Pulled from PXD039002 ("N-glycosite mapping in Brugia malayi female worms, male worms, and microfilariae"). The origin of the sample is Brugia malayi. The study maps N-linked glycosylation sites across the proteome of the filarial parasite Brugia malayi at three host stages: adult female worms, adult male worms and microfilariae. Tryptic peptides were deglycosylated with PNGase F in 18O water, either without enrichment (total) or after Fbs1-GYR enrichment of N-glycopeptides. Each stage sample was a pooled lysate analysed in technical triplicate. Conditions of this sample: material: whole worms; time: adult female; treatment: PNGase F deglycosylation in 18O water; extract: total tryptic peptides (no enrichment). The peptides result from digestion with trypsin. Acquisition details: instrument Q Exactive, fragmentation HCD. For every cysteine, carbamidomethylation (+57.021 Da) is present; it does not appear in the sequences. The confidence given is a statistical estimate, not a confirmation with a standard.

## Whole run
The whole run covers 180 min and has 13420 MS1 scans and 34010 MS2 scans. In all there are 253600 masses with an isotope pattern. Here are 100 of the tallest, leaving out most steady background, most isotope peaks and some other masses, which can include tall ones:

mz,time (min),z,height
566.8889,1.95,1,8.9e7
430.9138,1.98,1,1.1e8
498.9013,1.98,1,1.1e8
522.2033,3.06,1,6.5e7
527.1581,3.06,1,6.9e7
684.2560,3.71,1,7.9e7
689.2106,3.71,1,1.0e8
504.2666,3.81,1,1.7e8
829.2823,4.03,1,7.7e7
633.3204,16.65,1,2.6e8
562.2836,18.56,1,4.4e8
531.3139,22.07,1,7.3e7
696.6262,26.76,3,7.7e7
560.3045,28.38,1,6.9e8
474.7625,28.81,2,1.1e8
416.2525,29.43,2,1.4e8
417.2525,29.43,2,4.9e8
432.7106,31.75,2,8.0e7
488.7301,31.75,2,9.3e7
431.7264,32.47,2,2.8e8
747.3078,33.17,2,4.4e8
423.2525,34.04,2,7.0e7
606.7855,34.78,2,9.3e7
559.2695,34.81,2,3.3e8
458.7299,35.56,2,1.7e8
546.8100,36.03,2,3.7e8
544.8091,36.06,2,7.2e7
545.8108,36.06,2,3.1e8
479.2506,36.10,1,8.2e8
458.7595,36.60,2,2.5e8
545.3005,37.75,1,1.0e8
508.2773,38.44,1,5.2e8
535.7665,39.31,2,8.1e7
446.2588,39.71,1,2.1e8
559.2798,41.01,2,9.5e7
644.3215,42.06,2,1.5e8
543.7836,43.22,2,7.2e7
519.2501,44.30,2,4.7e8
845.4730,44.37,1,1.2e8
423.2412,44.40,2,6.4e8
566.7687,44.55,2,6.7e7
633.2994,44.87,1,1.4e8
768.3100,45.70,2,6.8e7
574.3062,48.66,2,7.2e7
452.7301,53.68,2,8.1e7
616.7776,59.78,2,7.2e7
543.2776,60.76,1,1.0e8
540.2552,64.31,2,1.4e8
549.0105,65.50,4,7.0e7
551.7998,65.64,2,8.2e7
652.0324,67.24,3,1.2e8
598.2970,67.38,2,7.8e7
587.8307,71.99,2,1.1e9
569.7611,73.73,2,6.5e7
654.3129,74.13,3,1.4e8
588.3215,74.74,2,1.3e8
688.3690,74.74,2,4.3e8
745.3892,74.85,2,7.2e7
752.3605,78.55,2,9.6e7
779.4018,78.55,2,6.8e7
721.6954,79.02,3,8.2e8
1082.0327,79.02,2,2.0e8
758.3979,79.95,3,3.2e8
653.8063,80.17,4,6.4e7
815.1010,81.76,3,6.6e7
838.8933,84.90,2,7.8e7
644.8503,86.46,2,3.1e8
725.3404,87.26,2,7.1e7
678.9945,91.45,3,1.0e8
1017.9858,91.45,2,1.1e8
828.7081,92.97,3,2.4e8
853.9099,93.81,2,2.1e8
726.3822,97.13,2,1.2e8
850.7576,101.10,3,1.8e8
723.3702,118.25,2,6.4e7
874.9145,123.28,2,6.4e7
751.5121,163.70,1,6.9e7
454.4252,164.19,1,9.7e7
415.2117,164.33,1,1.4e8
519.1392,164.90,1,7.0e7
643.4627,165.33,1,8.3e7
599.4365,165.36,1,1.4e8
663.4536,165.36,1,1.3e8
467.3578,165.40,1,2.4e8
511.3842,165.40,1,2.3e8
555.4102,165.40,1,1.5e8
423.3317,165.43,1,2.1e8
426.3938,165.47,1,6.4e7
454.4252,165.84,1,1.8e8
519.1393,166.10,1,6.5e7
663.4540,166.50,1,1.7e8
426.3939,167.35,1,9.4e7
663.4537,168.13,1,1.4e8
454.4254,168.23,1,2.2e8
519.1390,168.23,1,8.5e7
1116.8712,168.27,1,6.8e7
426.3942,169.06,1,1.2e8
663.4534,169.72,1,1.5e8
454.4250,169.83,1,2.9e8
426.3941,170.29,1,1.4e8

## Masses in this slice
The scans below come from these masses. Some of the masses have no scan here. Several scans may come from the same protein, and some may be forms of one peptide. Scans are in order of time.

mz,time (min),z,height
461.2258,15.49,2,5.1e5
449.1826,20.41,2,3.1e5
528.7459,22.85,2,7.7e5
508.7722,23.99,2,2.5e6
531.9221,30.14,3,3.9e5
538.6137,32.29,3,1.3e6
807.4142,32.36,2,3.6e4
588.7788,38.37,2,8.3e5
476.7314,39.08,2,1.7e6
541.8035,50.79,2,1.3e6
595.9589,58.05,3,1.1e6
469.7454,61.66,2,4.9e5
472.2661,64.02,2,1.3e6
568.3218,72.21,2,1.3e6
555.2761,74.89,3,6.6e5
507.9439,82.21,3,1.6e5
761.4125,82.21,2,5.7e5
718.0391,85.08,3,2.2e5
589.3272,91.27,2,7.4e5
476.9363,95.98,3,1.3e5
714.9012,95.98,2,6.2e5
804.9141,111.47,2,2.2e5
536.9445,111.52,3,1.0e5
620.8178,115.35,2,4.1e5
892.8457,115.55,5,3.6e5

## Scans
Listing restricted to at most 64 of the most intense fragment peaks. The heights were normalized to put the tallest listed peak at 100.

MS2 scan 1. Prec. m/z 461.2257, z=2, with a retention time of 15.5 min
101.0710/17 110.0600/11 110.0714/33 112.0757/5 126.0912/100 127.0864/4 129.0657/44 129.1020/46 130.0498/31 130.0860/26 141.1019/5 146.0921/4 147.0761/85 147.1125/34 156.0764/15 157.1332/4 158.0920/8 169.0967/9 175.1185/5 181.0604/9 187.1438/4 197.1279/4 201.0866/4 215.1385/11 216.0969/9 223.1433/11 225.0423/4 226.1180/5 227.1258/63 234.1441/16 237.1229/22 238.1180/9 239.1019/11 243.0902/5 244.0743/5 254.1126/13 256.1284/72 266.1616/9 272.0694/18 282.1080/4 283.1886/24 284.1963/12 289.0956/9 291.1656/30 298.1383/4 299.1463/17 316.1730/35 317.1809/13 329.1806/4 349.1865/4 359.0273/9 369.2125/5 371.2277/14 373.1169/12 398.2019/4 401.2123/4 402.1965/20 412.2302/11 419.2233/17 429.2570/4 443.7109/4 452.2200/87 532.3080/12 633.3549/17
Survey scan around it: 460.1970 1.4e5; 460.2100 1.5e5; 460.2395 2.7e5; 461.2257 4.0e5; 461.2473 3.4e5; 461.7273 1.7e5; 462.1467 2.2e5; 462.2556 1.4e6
Plausible peptides: {"QCTLQGSK": "99%"}
Protein: K Homology domain-containing protein (Bm11304, A0A4E9F0T3)
Assignments: a1 (101.0710), y1-H2O (129.1020), y1-NH3 (130.0860), y1 (147.1125), y2 (234.1441), b2-NH3 (272.0694), b2 (289.0956), y3 (291.1656), y6²⁺ (317.1809), b3-NH3 (373.1169), y4-H2O (401.2123), y4-NH3 (402.1965), y4 (419.2233), prec-H2O²⁺ (452.2200), y5 (532.3080), y6 (633.3549)

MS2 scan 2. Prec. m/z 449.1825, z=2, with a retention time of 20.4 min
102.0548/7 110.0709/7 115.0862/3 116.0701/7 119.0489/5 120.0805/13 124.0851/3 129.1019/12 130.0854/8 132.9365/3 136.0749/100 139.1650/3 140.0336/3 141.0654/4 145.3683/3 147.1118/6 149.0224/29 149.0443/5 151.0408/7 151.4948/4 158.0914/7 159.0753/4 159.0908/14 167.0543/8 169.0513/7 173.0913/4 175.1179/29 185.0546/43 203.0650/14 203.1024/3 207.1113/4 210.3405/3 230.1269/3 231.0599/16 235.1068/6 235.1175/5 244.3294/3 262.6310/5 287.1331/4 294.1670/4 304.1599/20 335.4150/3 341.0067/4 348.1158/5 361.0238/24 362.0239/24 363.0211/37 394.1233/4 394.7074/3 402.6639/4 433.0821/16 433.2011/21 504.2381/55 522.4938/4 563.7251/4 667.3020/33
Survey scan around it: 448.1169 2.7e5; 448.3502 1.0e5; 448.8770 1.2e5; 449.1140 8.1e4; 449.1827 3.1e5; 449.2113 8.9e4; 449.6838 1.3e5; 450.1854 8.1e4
Plausible peptides: {"DDYAEER": "99%"}
Protein: Succinate dehydrogenase [ubiquinone] iron-sulfur subunit, mitochondrial (Bma-sdhb-1, A0A1P6BM73)
Assignments: imm(E) (102.0548), imm(Y) (136.0749), y1-NH3 (158.0914), y1 (175.1179), a2 (203.0650), internal-YA-CO (207.1113), b2 (231.0599), internal-YA (235.1068), y2-NH3 (287.1331), y2 (304.1599), b3 (394.1233), y3 (433.2011), y4 (504.2381), y5 (667.3020)

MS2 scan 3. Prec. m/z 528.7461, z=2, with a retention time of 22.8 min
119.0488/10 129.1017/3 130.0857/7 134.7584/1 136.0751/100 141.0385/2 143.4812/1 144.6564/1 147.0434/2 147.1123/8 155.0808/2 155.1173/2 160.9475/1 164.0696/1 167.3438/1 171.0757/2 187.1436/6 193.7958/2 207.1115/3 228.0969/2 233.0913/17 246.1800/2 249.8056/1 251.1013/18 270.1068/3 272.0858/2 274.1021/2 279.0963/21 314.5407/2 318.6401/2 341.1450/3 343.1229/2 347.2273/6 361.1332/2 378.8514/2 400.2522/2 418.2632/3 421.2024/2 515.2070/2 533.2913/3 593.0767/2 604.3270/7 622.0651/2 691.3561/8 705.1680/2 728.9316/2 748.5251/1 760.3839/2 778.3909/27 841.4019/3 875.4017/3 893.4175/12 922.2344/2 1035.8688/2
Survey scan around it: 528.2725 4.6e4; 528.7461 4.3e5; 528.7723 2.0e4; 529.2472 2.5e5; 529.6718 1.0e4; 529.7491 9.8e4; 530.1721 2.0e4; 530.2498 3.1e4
Plausible peptides: {"YDSSADATVK": "99%"}
Protein: BMA-NOL-5, isoform b (bma-nol-58, A0A0J9Y642)
Assignments: y1-H2O (129.1017), y1-NH3 (130.0857), imm(Y) (136.0751), y1 (147.1123), y2 (246.1800), a2 (251.1013), internal-SAD (274.1021), b2 (279.0963), y3 (347.2273), internal-DSSA (361.1332), y4-H2O (400.2522), y4 (418.2632), y5 (533.2913), y6 (604.3270), y7 (691.3561), y8-H2O (760.3839), y8 (778.3909), y9-H2O (875.4017), y9 (893.4175)

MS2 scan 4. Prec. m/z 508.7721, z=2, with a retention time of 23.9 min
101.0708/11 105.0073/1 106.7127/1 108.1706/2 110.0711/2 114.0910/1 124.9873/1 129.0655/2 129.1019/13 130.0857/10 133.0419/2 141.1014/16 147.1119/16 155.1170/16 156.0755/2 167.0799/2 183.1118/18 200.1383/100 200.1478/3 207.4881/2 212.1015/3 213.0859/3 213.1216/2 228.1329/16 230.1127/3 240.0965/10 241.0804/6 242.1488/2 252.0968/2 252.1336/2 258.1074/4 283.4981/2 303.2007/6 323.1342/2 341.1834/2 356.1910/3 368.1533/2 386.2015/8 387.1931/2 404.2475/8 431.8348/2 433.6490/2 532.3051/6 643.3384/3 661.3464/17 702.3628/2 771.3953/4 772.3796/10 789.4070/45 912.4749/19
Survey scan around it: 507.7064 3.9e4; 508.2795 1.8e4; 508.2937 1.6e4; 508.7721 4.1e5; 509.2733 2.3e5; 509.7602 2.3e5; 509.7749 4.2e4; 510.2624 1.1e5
Plausible peptides: {"NIQEQTGVK": "99%"}
Protein: K Homology domain-containing protein (Bm11304, A0A4E9F0T3)
Assignments: imm(Q) (101.0708), y1-H2O (129.1019), y1-NH3 (130.0857), y1 (147.1119), a2 (200.1383), internal-QT-H2O (212.1015), b2 (228.1329), internal-QT (230.1127), internal-QE-H2O (240.0965), internal-IQ (242.1488), internal-QE (258.1074), y3 (303.2007), b3 (356.1910), y7-H2O²⁺ (386.2015), y4 (404.2475), y5 (532.3051), y6-H2O (643.3384), y6 (661.3464), y7-H2O (771.3953), y7-NH3 (772.3796), y7 (789.4070)

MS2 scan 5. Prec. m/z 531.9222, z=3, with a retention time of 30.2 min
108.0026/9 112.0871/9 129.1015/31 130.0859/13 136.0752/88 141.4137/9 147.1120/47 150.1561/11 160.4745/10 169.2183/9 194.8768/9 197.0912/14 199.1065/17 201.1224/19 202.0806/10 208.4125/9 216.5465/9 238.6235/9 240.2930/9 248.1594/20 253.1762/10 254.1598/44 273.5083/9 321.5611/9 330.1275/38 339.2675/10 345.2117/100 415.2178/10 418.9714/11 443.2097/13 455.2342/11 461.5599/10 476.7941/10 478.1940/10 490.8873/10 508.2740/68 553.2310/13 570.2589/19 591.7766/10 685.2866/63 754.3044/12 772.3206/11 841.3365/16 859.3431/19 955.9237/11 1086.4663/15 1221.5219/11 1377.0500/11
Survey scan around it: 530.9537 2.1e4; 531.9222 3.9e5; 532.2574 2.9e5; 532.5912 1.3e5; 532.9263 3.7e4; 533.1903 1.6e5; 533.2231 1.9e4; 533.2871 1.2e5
Plausible peptides: {"RPNSDDSSNLYPTK": "99%"}
Protein: K Homology domain-containing protein (Bm11304, A0A4E9F0T3)
Assignments: imm(R-NH3) (112.0871), y1-H2O (129.1015), y1-NH3 (130.0859), imm(Y) (136.0752), y1 (147.1120), internal-PT (199.1065), internal-NS (202.0806), y2 (248.1594), b2 (254.1598), y3 (345.2117), b4 (455.2342), b9-H2O²⁺ (478.1940), y4 (508.2740), b5-NH3 (553.2310), b5 (570.2589), b6 (685.2866), b7-H2O (754.3044), b7 (772.3206), b8-H2O (841.3365), b8 (859.3431), b10 (1086.4663)

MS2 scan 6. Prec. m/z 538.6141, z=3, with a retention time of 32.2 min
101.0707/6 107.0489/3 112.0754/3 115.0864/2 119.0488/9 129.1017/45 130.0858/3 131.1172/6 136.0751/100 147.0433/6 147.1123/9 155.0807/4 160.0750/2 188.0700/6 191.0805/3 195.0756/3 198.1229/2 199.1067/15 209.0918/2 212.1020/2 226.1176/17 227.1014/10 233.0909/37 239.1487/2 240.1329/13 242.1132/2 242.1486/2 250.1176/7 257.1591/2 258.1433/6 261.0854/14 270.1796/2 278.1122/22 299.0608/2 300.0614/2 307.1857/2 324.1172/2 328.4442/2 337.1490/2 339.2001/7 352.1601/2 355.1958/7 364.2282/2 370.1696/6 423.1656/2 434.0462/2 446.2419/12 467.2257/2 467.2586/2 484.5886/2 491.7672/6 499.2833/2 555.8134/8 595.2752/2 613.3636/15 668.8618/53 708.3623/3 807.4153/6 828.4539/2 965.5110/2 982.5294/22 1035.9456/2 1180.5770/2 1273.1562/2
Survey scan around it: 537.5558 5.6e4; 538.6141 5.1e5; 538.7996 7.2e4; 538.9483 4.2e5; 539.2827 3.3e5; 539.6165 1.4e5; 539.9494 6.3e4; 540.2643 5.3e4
Plausible peptides: {"YNPEKPGSQPQLQK": "90%"}
Protein: Succinate dehydrogenase [ubiquinone] iron-sulfur subunit, mitochondrial (Bma-sdhb-1, A0A1P6BM73)
Assignments: imm(Q) (101.0707), y1-H2O (129.1017), y1-NH3 (130.0858), imm(Y) (136.0751), y1 (147.1123), internal-PG (155.0807), internal-QP-CO (198.1229), internal-PE-CO (199.1067), internal-PE-H2O (209.0918), internal-NP (212.1020), internal-QP (226.1176), internal-PE (227.1014), internal-PGS (242.1132), internal-QL (242.1486), a2 (250.1176), y2-H2O (257.1591), y2-NH3 (258.1433), b2-NH3 (261.0854), b2 (278.1122), y5²⁺ (307.1857), internal-PQL (339.2001), internal-PEK (355.1958), internal-PGSQ (370.1696), y12³⁺ (446.2419), internal-PGSQP (467.2257), internal-QPQL (467.2586), y9²⁺ (491.7672), y4-NH3 (499.2833), y10²⁺ (555.8134), y5 (613.3636), y12²⁺ (668.8618), prec²⁺ (807.4153), y7 (828.4539), y9 (982.5294)

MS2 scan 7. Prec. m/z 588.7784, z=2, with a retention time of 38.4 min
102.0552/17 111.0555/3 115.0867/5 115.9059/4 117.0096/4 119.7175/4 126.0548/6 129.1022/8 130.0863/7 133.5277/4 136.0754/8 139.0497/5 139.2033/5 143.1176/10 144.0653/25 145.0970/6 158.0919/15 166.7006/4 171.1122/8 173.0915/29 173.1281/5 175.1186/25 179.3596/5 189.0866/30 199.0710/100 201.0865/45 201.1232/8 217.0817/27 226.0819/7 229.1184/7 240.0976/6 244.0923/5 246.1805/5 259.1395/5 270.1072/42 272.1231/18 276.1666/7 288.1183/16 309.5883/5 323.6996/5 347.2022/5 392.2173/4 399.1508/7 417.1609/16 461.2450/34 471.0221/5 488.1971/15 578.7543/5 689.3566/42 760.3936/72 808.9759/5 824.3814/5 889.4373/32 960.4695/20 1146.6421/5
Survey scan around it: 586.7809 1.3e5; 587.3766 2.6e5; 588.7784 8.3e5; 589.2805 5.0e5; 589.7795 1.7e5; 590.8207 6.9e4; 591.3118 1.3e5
Plausible peptides: {"DTAEAVENATR": "99%"}
Protein: BMA-NOL-5, isoform b (bma-nol-58, A0A0J9Y642)
Assignments: imm(E) (102.0552), internal-AV-CO (143.1176), internal-TA-CO (145.0970), y1-NH3 (158.0919), internal-AV (171.1122), internal-TA (173.0915), y1 (175.1186), a2 (189.0866), b2-H2O (199.0710), internal-AE (201.0865), internal-VE-CO (201.1232), b2 (217.0817), internal-EN-H2O (226.0819), internal-VE (229.1184), internal-EN (244.0923), y2-NH3 (259.1395), b3-H2O (270.1072), internal-AEA (272.1231), y2 (276.1666), b3 (288.1183), y3 (347.2022), b4-H2O (399.1508), b4 (417.1609), y4 (461.2450), b5 (488.1971), y6 (689.3566), y7 (760.3936), y8 (889.4373), y9 (960.4695)

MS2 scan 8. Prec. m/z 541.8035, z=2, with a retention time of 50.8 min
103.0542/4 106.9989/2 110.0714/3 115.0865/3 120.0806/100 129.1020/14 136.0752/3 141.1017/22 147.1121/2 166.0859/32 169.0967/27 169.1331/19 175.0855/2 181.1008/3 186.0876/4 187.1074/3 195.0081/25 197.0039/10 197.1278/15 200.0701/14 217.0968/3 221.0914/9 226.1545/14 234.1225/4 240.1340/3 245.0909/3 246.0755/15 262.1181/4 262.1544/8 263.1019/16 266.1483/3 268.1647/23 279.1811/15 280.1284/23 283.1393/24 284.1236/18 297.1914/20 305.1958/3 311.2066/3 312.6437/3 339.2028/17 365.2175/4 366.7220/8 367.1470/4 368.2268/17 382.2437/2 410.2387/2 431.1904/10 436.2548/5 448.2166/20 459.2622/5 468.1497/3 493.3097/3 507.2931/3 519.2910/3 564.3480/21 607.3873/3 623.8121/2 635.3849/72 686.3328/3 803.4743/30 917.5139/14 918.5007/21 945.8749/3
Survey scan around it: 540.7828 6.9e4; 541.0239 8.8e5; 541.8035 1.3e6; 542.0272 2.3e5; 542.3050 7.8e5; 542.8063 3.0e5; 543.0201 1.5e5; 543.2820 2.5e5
Plausible peptides: {"KPAPVAAPANF": "99%"}
Protein: Succinate dehydrogenase [ubiquinone] iron-sulfur subunit, mitochondrial (Bma-sdhb-1, A0A1P6BM73)
Assignments: imm(F) (120.0806), internal-PA-CO (141.1017), y1 (166.0859), internal-PA (169.0967), internal-PV-CO (169.1331), internal-AN (186.0876), internal-PV (197.1278), b2 (226.1545), internal-AAP (240.1340), y2-H2O (262.1181), y2-NH3 (263.1019), internal-PAP (266.1483), internal-APV (268.1647), b3-H2O (279.1811), y2 (280.1284), internal-PAN (283.1393), b3 (297.1914), internal-APVA (339.2028), internal-PAPV (365.2175), b8²⁺ (366.7220), y4-NH3 (431.1904), internal-PAPVA (436.2548), y4 (448.2166), b10²⁺ (459.2622), b5 (493.3097), internal-PAPVAA (507.2931), b6 (564.3480), a7 (607.3873), b7 (635.3849), b9 (803.4743), b10 (917.5139)

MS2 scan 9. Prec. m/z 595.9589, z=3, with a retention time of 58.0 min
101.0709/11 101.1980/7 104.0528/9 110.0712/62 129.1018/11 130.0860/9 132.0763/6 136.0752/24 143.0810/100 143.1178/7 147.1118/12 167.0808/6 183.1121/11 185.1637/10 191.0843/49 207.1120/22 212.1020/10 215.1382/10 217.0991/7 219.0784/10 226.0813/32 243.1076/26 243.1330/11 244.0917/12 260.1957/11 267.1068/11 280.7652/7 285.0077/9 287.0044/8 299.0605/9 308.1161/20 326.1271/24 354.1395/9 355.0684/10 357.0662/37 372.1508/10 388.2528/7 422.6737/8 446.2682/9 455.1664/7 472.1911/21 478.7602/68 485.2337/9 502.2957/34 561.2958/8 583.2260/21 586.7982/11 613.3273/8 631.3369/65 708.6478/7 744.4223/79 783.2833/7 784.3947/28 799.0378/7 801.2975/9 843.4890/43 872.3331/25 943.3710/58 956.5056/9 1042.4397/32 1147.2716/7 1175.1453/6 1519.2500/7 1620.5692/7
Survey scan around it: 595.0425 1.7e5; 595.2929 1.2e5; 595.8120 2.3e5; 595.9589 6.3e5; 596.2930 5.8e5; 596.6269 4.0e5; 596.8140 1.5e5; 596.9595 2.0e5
Plausible peptides: {"SMGMHEQAAVIENQLK": "99%"}
Protein: K Homology domain-containing protein (Bm11304, A0A4E9F0T3)
Assignments: imm(Q) (101.0709), imm(M) (104.0528), imm(H) (110.0712), y1-H2O (129.1018), y1-NH3 (130.0860), internal-AA (143.0810), y1 (147.1118), a2 (191.0843), internal-IE-CO (215.1382), b2 (219.0784), internal-EN-H2O (226.0813), internal-NQ (243.1076), internal-IE (243.1330), internal-EN (244.0917), y2 (260.1957), internal-HE (267.1068), internal-GMH (326.1271), internal-ENQ-H2O (354.1395), internal-ENQ (372.1508), y3 (388.2528), internal-GMHE (455.1664), b9²⁺ (472.1911), internal-IENQ (485.2337), y4 (502.2957), y5-H2O (613.3273), y5 (631.3369), y6 (744.4223), b7-H2O (783.2833), y14²⁺ (784.3947), b7 (801.2975), y7 (843.4890), b8 (872.3331), b9 (943.3710), b10 (1042.4397)

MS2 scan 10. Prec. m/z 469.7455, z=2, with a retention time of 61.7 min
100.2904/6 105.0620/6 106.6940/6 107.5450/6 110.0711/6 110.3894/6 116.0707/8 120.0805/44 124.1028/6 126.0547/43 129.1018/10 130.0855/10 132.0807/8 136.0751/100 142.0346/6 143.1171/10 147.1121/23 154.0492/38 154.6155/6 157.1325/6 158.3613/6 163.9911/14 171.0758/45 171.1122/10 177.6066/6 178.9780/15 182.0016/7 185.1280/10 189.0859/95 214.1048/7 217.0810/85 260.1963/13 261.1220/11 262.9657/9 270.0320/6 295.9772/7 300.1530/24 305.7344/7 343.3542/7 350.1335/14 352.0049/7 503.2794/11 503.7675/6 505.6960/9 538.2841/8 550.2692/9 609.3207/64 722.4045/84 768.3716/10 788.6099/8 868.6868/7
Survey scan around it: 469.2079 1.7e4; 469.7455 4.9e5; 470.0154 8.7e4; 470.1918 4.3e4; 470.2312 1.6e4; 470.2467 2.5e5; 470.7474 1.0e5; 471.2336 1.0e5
Plausible peptides: {"SELADYLK": "98%"}
Protein: BMA-NOL-5, isoform b (bma-nol-58, A0A0J9Y642)
Assignments: y1-H2O (129.1018), y1-NH3 (130.0855), imm(Y) (136.0751), y1 (147.1121), internal-LA-CO (157.1325), internal-LA (185.1280), a2 (189.0859), b2 (217.0810), y2 (260.1963), internal-LAD (300.1530), internal-ADY (350.1335), y4 (538.2841), y5 (609.3207), y6 (722.4045)

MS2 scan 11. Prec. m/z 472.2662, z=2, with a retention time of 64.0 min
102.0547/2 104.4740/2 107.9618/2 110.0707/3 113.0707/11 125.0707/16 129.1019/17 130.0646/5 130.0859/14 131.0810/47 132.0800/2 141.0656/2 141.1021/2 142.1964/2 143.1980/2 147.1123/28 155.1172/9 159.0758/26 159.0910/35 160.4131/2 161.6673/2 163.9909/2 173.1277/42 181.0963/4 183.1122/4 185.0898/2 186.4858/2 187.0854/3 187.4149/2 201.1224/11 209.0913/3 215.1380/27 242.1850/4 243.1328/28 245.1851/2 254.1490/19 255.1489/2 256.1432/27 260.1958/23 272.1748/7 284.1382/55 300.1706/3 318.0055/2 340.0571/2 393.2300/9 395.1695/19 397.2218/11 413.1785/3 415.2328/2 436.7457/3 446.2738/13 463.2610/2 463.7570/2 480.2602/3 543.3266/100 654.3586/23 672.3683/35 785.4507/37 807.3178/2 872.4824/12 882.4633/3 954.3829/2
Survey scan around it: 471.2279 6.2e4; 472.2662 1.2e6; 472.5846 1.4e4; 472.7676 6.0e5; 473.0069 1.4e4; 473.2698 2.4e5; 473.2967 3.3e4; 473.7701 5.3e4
Plausible peptides: {"ASIEPWLK": "99%"}
Protein: Succinate dehydrogenase [ubiquinone] iron-sulfur subunit, mitochondrial (Bma-sdhb-1, A0A1P6BM73)
Assignments: imm(E) (102.0547), y1-H2O (129.1019), y1-NH3 (130.0859), a2 (131.0810), b2-H2O (141.0656), y1 (147.1123), b2 (159.0758), imm(W) (159.0910), internal-SI-CO (173.1277), internal-SI-H2O (183.1122), internal-SI (201.1224), internal-IE-CO (215.1380), y2-H2O (242.1850), internal-IE (243.1328), b3-H2O (254.1490), internal-PW-CO (256.1432), y2 (260.1958), internal-WL-CO (272.1748), internal-PW (284.1382), internal-WL (300.1706), y6²⁺ (393.2300), internal-EPW-H2O (395.1695), internal-PWL (397.2218), internal-EPW (413.1785), y7²⁺ (436.7457), y3 (446.2738), prec-H2O²⁺ (463.2610), y4 (543.3266), y5-H2O (654.3586), y5 (672.3683), y6 (785.4507), y7 (872.4824)

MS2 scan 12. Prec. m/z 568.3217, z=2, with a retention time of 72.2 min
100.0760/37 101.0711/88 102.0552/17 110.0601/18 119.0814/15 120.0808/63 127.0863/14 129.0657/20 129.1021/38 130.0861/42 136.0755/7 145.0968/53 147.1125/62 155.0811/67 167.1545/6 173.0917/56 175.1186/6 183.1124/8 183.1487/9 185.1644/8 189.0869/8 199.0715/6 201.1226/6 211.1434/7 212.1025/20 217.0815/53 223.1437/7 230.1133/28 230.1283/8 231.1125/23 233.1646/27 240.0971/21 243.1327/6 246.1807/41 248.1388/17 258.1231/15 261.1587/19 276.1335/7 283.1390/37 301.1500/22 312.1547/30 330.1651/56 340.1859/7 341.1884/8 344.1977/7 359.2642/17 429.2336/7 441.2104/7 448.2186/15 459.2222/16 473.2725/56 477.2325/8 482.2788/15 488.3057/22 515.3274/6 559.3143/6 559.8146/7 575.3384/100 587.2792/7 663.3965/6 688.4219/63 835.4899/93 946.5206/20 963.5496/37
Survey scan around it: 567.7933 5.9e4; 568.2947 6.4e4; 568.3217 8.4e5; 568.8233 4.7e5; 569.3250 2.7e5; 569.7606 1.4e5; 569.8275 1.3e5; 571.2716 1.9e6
Plausible peptides: {"ATQFISELVK": "99%"}
Protein: K Homology domain-containing protein (Bm11304, A0A4E9F0T3)
Assignments: imm(Q) (101.0711), imm(E) (102.0552), imm(F) (120.0808), y1-H2O (129.1021), y1-NH3 (130.0861), a2 (145.0968), y1 (147.1125), b2-H2O (155.0811), b2 (173.0917), internal-IS-H2O (183.1124), internal-SE-CO (189.0869), internal-SE-H2O (199.0715), internal-IS (201.1226), internal-TQ-H2O (212.1025), internal-SE (217.0815), internal-TQ (230.1133), internal-FI-CO (233.1646), internal-EL (243.1327), y2 (246.1807), internal-QF-CO (248.1388), internal-FI (261.1587), internal-QF (276.1335), b3-H2O (283.1390), b3 (301.1500), internal-ISE-H2O (312.1547), internal-ISE (330.1651), y3 (359.2642), internal-SELV (429.2336), b4 (448.2186), y8-H2O²⁺ (473.2725), internal-FISE (477.2325), y8²⁺ (482.2788), y4 (488.3057), prec-H2O²⁺ (559.3143), prec-H2O²⁺+i (559.8146), y5 (575.3384), y6 (688.4219), y7 (835.4899), y8-NH3 (946.5206), y8 (963.5496)

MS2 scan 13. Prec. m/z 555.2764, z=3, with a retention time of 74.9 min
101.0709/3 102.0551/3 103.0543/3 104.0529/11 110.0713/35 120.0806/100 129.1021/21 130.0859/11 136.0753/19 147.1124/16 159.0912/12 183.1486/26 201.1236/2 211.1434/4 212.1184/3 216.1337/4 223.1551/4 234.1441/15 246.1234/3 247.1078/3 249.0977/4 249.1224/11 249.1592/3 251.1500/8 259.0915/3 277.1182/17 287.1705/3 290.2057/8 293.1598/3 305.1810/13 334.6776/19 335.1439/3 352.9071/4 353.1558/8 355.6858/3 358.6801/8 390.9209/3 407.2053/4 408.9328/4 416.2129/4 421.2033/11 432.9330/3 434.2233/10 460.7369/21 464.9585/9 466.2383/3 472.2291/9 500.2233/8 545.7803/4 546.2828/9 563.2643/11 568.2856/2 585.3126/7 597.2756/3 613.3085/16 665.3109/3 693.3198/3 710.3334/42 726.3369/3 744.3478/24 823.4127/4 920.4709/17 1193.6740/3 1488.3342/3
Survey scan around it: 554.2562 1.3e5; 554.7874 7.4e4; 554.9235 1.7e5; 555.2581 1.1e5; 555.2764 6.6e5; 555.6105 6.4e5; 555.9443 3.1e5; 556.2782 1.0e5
Plausible peptides: {"FSQHLMPIFEEASK": "99%"}
Protein: Bm9680 (Bma-erp-44.1, A0A0K0K040)
Assignments: imm(Q) (101.0709), imm(E) (102.0551), imm(M) (104.0529), imm(H) (110.0713), imm(F) (120.0806), y1-H2O (129.1021), y1-NH3 (130.0859), y1 (147.1124), internal-PI-CO (183.1486), internal-PI (211.1434), y2-H2O (216.1337), internal-HL-CO (223.1551), y2 (234.1441), internal-FE-CO (249.1224), internal-HL (251.1500), internal-EE (259.0915), internal-FE (277.1182), y3-H2O (287.1705), y3 (305.1810), internal-SQH-H2O (335.1439), internal-SQH (353.1558), y4-H2O (416.2129), b7²⁺ (421.2033), y4 (434.2233), y8²⁺ (460.7369), internal-SQHL (466.2383), a4 (472.2291), b4 (500.2233), y5 (563.2643), a5 (585.3126), b5 (613.3085), y6 (710.3334), b6-H2O (726.3369), b6 (744.3478), y7 (823.4127), y8 (920.4709)

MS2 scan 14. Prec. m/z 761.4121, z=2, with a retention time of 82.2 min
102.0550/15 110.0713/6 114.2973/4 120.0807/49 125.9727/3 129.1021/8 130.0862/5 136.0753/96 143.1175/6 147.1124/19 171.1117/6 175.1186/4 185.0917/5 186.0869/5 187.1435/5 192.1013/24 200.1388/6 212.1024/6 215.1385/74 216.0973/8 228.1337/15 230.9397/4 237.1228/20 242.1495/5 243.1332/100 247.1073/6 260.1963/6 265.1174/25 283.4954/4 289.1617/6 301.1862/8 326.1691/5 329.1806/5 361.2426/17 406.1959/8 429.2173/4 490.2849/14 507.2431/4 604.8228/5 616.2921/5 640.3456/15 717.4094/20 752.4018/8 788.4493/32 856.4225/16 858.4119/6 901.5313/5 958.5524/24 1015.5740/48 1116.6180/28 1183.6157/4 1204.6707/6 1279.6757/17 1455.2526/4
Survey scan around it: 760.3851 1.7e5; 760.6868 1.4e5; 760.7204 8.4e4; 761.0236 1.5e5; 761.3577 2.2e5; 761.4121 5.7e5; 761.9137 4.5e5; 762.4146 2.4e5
Plausible peptides: {"IEYTGGLANLETLK": "99%"}
Protein: Bm9680 (Bma-erp-44.1, A0A0K0K040)
Assignments: imm(E) (102.0550), y1-H2O (129.1021), y1-NH3 (130.0862), imm(Y) (136.0753), internal-GL-CO (143.1175), y1 (147.1124), internal-GL (171.1117), internal-AN (186.0869), internal-NL-CO (200.1388), a2 (215.1385), internal-TGG (216.0973), internal-NL (228.1337), internal-YT-CO (237.1228), internal-GLA (242.1495), b2 (243.1332), internal-YT-H2O (247.1073), y2 (260.1963), internal-YT (265.1174), internal-TGGL (329.1806), y3 (361.2426), b3 (406.1959), y4 (490.2849), b4 (507.2431), y12²⁺ (640.3456), y6 (717.4094), prec-H2O²⁺ (752.4018), y7 (788.4493), y8 (901.5313), y9 (958.5524), y10 (1015.5740), y11 (1116.6180), y12 (1279.6757)

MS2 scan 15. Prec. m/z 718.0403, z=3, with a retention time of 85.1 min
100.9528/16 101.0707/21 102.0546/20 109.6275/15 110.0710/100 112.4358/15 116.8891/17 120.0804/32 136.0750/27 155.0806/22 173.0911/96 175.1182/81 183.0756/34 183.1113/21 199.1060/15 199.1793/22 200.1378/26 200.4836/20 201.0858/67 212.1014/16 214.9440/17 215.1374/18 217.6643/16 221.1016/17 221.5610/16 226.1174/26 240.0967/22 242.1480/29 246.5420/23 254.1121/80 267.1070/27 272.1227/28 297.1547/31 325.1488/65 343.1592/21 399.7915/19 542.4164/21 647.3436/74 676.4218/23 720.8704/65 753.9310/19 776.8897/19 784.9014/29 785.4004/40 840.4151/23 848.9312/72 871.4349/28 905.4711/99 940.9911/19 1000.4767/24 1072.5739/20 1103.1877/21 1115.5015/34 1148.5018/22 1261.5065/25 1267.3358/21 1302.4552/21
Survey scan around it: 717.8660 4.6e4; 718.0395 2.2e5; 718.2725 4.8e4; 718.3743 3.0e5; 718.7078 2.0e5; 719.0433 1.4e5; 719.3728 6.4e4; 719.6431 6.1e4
Plausible peptides: {"EAAALQQVLIDEHSPEVFR": "99%"}
Protein: Uncharacterized protein (Bma-nep-11.1, A0A4E9FEQ4)
Assignments: imm(Q) (101.0707), a1 (102.0546), imm(H) (110.0710), imm(F) (120.0804), a2 (173.0911), y1 (175.1182), b2-H2O (183.0756), b2 (201.0858), internal-LQ (242.1480), b3-H2O (254.1121), internal-EH (267.1070), b3 (272.1227), b4-H2O (325.1488), b4 (343.1592), y5 (647.3436), y12²⁺ (720.8704), y13²⁺ (784.9014), y13²⁺+i (785.4004), y14-NH3²⁺ (840.4151), y14²⁺ (848.9312), y7 (871.4349), y15²⁺ (905.4711), y16²⁺ (940.9911), y8 (1000.4767), y9 (1115.5015)

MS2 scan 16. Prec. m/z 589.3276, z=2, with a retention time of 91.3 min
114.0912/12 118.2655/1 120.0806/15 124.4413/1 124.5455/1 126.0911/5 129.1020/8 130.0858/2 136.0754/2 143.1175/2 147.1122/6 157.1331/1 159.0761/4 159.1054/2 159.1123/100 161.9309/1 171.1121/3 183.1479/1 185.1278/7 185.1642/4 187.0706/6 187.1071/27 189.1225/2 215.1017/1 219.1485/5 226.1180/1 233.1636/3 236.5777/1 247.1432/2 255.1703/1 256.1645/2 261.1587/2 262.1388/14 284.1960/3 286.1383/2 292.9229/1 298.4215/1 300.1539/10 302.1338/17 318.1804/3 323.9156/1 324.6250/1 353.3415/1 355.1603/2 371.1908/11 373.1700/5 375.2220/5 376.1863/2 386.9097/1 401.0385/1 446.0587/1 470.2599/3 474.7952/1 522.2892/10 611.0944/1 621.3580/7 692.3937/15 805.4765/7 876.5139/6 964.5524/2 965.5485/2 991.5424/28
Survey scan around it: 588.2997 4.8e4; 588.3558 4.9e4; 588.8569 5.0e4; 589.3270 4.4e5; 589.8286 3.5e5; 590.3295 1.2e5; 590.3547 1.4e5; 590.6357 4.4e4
Plausible peptides: {"SVDALAVFIDK": "99%"}
Protein: Bm9680 (Bma-erp-44.1, A0A0K0K040)
Assignments: imm(F) (120.0806), y1-H2O (129.1020), y1-NH3 (130.0858), internal-AV-CO (143.1175), y1 (147.1122), internal-AL-CO (157.1331), internal-DA-CO (159.0761), a2 (159.1123), internal-AV (171.1121), internal-AL (185.1278), internal-DA (187.0706), b2 (187.1071), internal-VD (215.1017), internal-VF-CO (219.1485), internal-FI-CO (233.1636), internal-VF (247.1432), internal-ALA (256.1645), internal-FI (261.1587), y2 (262.1388), internal-LAV (284.1960), internal-VDA (286.1383), internal-DAL (300.1539), b3 (302.1338), internal-AVF (318.1804), b4-H2O (355.1603), internal-DALA (371.1908), b4 (373.1700), y3 (375.2220), internal-FID (376.1863), y4 (522.2892), y5 (621.3580), y6 (692.3937), y7 (805.4765), y8 (876.5139), y9 (991.5424)

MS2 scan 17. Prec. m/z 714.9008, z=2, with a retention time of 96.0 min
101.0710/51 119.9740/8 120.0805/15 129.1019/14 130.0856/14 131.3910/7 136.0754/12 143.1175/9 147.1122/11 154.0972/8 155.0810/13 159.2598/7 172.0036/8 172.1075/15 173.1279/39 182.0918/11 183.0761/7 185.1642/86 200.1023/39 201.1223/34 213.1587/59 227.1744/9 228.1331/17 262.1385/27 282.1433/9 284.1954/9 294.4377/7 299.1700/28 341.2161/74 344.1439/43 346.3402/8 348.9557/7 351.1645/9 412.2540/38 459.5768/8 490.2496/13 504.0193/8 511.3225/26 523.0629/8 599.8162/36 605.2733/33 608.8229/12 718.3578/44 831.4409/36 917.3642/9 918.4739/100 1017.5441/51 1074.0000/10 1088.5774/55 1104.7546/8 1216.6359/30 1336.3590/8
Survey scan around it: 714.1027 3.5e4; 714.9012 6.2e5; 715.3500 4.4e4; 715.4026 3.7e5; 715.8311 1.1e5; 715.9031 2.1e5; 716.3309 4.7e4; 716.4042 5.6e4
Plausible peptides: {"IVQAVSLLDDLDK": "99%"}
Protein: BMA-NOL-5, isoform b (bma-nol-58, A0A0J9Y642)
Assignments: imm(Q) (101.0710), y1-H2O (129.1019), y1-NH3 (130.0856), y1 (147.1122), internal-QA-CO (172.1075), internal-SL-CO (173.1279), a2 (185.1642), internal-QA (200.1023), internal-SL (201.1223), b2 (213.1587), internal-LL (227.1744), internal-VQ (228.1331), y2 (262.1385), internal-VQA (299.1700), b3 (341.2161), internal-LDD (344.1439), b4 (412.2540), y4 (490.2496), b5 (511.3225), y11-H2O²⁺ (599.8162), y5 (605.2733), y11²⁺ (608.8229), y6 (718.3578), y7 (831.4409), y8 (918.4739), y9 (1017.5441), y10 (1088.5774), y11 (1216.6359)

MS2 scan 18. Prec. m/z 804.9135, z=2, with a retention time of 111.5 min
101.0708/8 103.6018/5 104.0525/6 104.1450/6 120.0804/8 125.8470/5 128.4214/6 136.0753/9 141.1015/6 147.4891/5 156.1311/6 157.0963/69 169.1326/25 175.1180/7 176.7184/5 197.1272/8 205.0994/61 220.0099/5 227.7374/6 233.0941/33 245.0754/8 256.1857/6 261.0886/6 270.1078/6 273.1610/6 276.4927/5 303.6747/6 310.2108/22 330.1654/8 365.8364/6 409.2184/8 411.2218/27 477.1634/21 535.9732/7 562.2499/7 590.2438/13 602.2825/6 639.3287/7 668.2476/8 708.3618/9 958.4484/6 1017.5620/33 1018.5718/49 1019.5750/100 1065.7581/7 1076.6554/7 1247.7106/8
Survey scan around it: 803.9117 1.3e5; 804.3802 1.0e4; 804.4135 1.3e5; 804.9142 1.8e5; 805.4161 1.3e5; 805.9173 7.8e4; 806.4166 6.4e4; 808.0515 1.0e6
Plausible peptides: {"TMEDLPVLAIDSFR as its M+2 isotope": "99%"}
Protein: Bm9680 (Bma-erp-44.1, A0A0K0K040)
Assignments: imm(M) (104.0525), imm(F) (120.0804), y1 (175.1180), a2 (205.0994), b2 (233.0941), internal-LPV (310.2108), y3 (409.2184), y7²⁺ (411.2218), b4 (477.1634), a5 (562.2499), b5 (590.2438), y6 (708.3618), y9 (1017.5620), y9+i (1018.5718), y9+2i (1019.5750)

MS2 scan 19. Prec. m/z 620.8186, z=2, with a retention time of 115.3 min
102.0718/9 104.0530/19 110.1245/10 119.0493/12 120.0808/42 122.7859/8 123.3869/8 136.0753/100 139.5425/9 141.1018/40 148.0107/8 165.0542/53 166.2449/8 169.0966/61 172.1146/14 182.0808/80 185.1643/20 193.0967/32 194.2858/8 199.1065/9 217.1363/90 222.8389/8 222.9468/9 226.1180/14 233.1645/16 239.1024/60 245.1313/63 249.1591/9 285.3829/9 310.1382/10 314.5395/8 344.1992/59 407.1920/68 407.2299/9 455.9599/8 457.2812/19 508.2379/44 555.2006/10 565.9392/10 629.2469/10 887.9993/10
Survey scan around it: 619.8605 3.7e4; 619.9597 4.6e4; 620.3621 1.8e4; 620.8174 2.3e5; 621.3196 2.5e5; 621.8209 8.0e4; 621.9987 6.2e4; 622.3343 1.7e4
Plausible peptides: {"MLVLFETPAGY": "99%"}
Protein: BMA-NOL-5, isoform b (bma-nol-58, A0A0J9Y642)
Assignments: imm(M) (104.0530), imm(F) (120.0808), imm(Y) (136.0753), internal-PA-CO (141.1018), internal-PA (169.0966), y1 (182.0808), internal-TP (199.1065), a2 (217.1363), internal-PAG (226.1180), y2 (239.1024), b2 (245.1313), y3 (310.1382), b3 (344.1992), y4 (407.1920), b4 (457.2812), y5 (508.2379)

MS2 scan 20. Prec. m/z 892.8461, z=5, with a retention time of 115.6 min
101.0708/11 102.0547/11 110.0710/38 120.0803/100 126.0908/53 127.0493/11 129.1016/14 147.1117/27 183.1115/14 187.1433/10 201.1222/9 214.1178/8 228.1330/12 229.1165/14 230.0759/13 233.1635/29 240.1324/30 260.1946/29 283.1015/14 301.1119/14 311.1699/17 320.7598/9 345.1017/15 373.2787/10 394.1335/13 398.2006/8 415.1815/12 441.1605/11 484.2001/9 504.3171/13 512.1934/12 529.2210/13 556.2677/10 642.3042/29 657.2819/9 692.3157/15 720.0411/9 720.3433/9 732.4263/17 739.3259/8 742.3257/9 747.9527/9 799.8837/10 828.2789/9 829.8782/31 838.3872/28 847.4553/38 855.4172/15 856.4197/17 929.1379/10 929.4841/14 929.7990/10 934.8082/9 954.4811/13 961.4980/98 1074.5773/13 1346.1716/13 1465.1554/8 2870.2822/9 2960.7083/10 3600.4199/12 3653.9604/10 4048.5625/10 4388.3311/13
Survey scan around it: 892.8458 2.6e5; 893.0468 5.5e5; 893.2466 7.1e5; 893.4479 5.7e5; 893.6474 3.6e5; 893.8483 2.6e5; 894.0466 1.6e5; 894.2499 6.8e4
Plausible peptides: {"TFEIYRYNPEKPGSQPQLQKYDIDLDDCGAMILDALIK as its M+2 isotope": "35%", "anything else": "65%"}
Protein: Succinate dehydrogenase [ubiquinone] iron-sulfur subunit, mitochondrial (Bma-sdhb-1, A0A1P6BM73), if the peptide is right
Assignments: imm(Q) (101.0708), imm(E) (102.0547), imm(F) (120.0803), y1-H2O (129.1016), y1 (147.1117), y3²⁺ (187.1433), y2 (260.1946), y3 (373.2787)

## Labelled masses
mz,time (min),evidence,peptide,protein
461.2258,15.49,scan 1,QCTLQGSK,K Homology domain-containing protein (A0A4E9F0T3)
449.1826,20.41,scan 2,DDYAEER,Bma-sdhb-1
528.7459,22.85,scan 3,YDSSADATVK,bma-nol-58
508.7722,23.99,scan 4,NIQEQTGVK,K Homology domain-containing protein (A0A4E9F0T3)
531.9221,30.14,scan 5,RPNSDDSSNLYPTK,K Homology domain-containing protein (A0A4E9F0T3)
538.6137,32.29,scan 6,YNPEKPGSQPQLQK,Bma-sdhb-1
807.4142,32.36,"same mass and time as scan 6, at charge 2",YNPEKPGSQPQLQK,Bma-sdhb-1
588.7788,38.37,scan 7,DTAEAVENATR,bma-nol-58
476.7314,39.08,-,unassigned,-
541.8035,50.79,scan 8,KPAPVAAPANF,Bma-sdhb-1
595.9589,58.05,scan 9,SMGMHEQAAVIENQLK,K Homology domain-containing protein (A0A4E9F0T3)
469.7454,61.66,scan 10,SELADYLK,bma-nol-58
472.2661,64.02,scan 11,ASIEPWLK,Bma-sdhb-1
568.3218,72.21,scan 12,ATQFISELVK,K Homology domain-containing protein (A0A4E9F0T3)
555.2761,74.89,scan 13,FSQHLMPIFEEASK,Bma-erp-44.1
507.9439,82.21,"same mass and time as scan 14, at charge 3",IEYTGGLANLETLK,Bma-erp-44.1
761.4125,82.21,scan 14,IEYTGGLANLETLK,Bma-erp-44.1
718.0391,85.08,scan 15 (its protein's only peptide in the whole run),EAAALQQVLIDEHSPEVFR,Bma-nep-11.1 (rests on one peptide)
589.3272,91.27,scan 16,SVDALAVFIDK,Bma-erp-44.1
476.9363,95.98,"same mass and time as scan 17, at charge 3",IVQAVSLLDDLDK,bma-nol-58
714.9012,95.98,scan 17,IVQAVSLLDDLDK,bma-nol-58
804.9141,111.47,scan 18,TMEDLPVLAIDSFR as its M+2 isotope,Bma-erp-44.1
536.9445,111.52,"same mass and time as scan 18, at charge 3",TMEDLPVLAIDSFR as its M+2 isotope,Bma-erp-44.1
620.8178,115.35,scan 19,MLVLFETPAGY,bma-nol-58
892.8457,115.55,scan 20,TFEIYRYNPEKPGSQPQLQKYDIDLDDCGAMILDALIK as its M+2 isotope (only a guess),"Bma-sdhb-1, if the peptide is right"

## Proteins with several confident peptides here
- Scans 1, 4, 5, 9 and 12: 5 peptides of K Homology domain-containing protein (Bm11304, A0A4E9F0T3). These scans cover residues 92-105, 194-201, 266-274, 396-405 and 619-634 of its 694 residues.
- Scans 2, 6, 8 and 11: 4 peptides of Succinate dehydrogenase [ubiquinone] iron-sulfur subunit, mitochondrial (Bma-sdhb-1, A0A1P6BM73). These scans cover residues 40-53, 144-151, 217-223 and 269-279 of its 279 residues. Scan 20 may belong here too.
- Scans 3, 7, 10, 17 and 19: 5 peptides of BMA-NOL-5, isoform b (bma-nol-58, A0A0J9Y642). These scans cover residues 1-11, 52-62, 160-172, 267-274 and 424-433 of its 486 residues.
- Scans 13, 14, 16 and 18: 4 peptides of Bm9680 (Bma-erp-44.1, A0A0K0K040). These scans cover residues 97-110, 162-172, 255-268 and 348-361 of its 449 residues.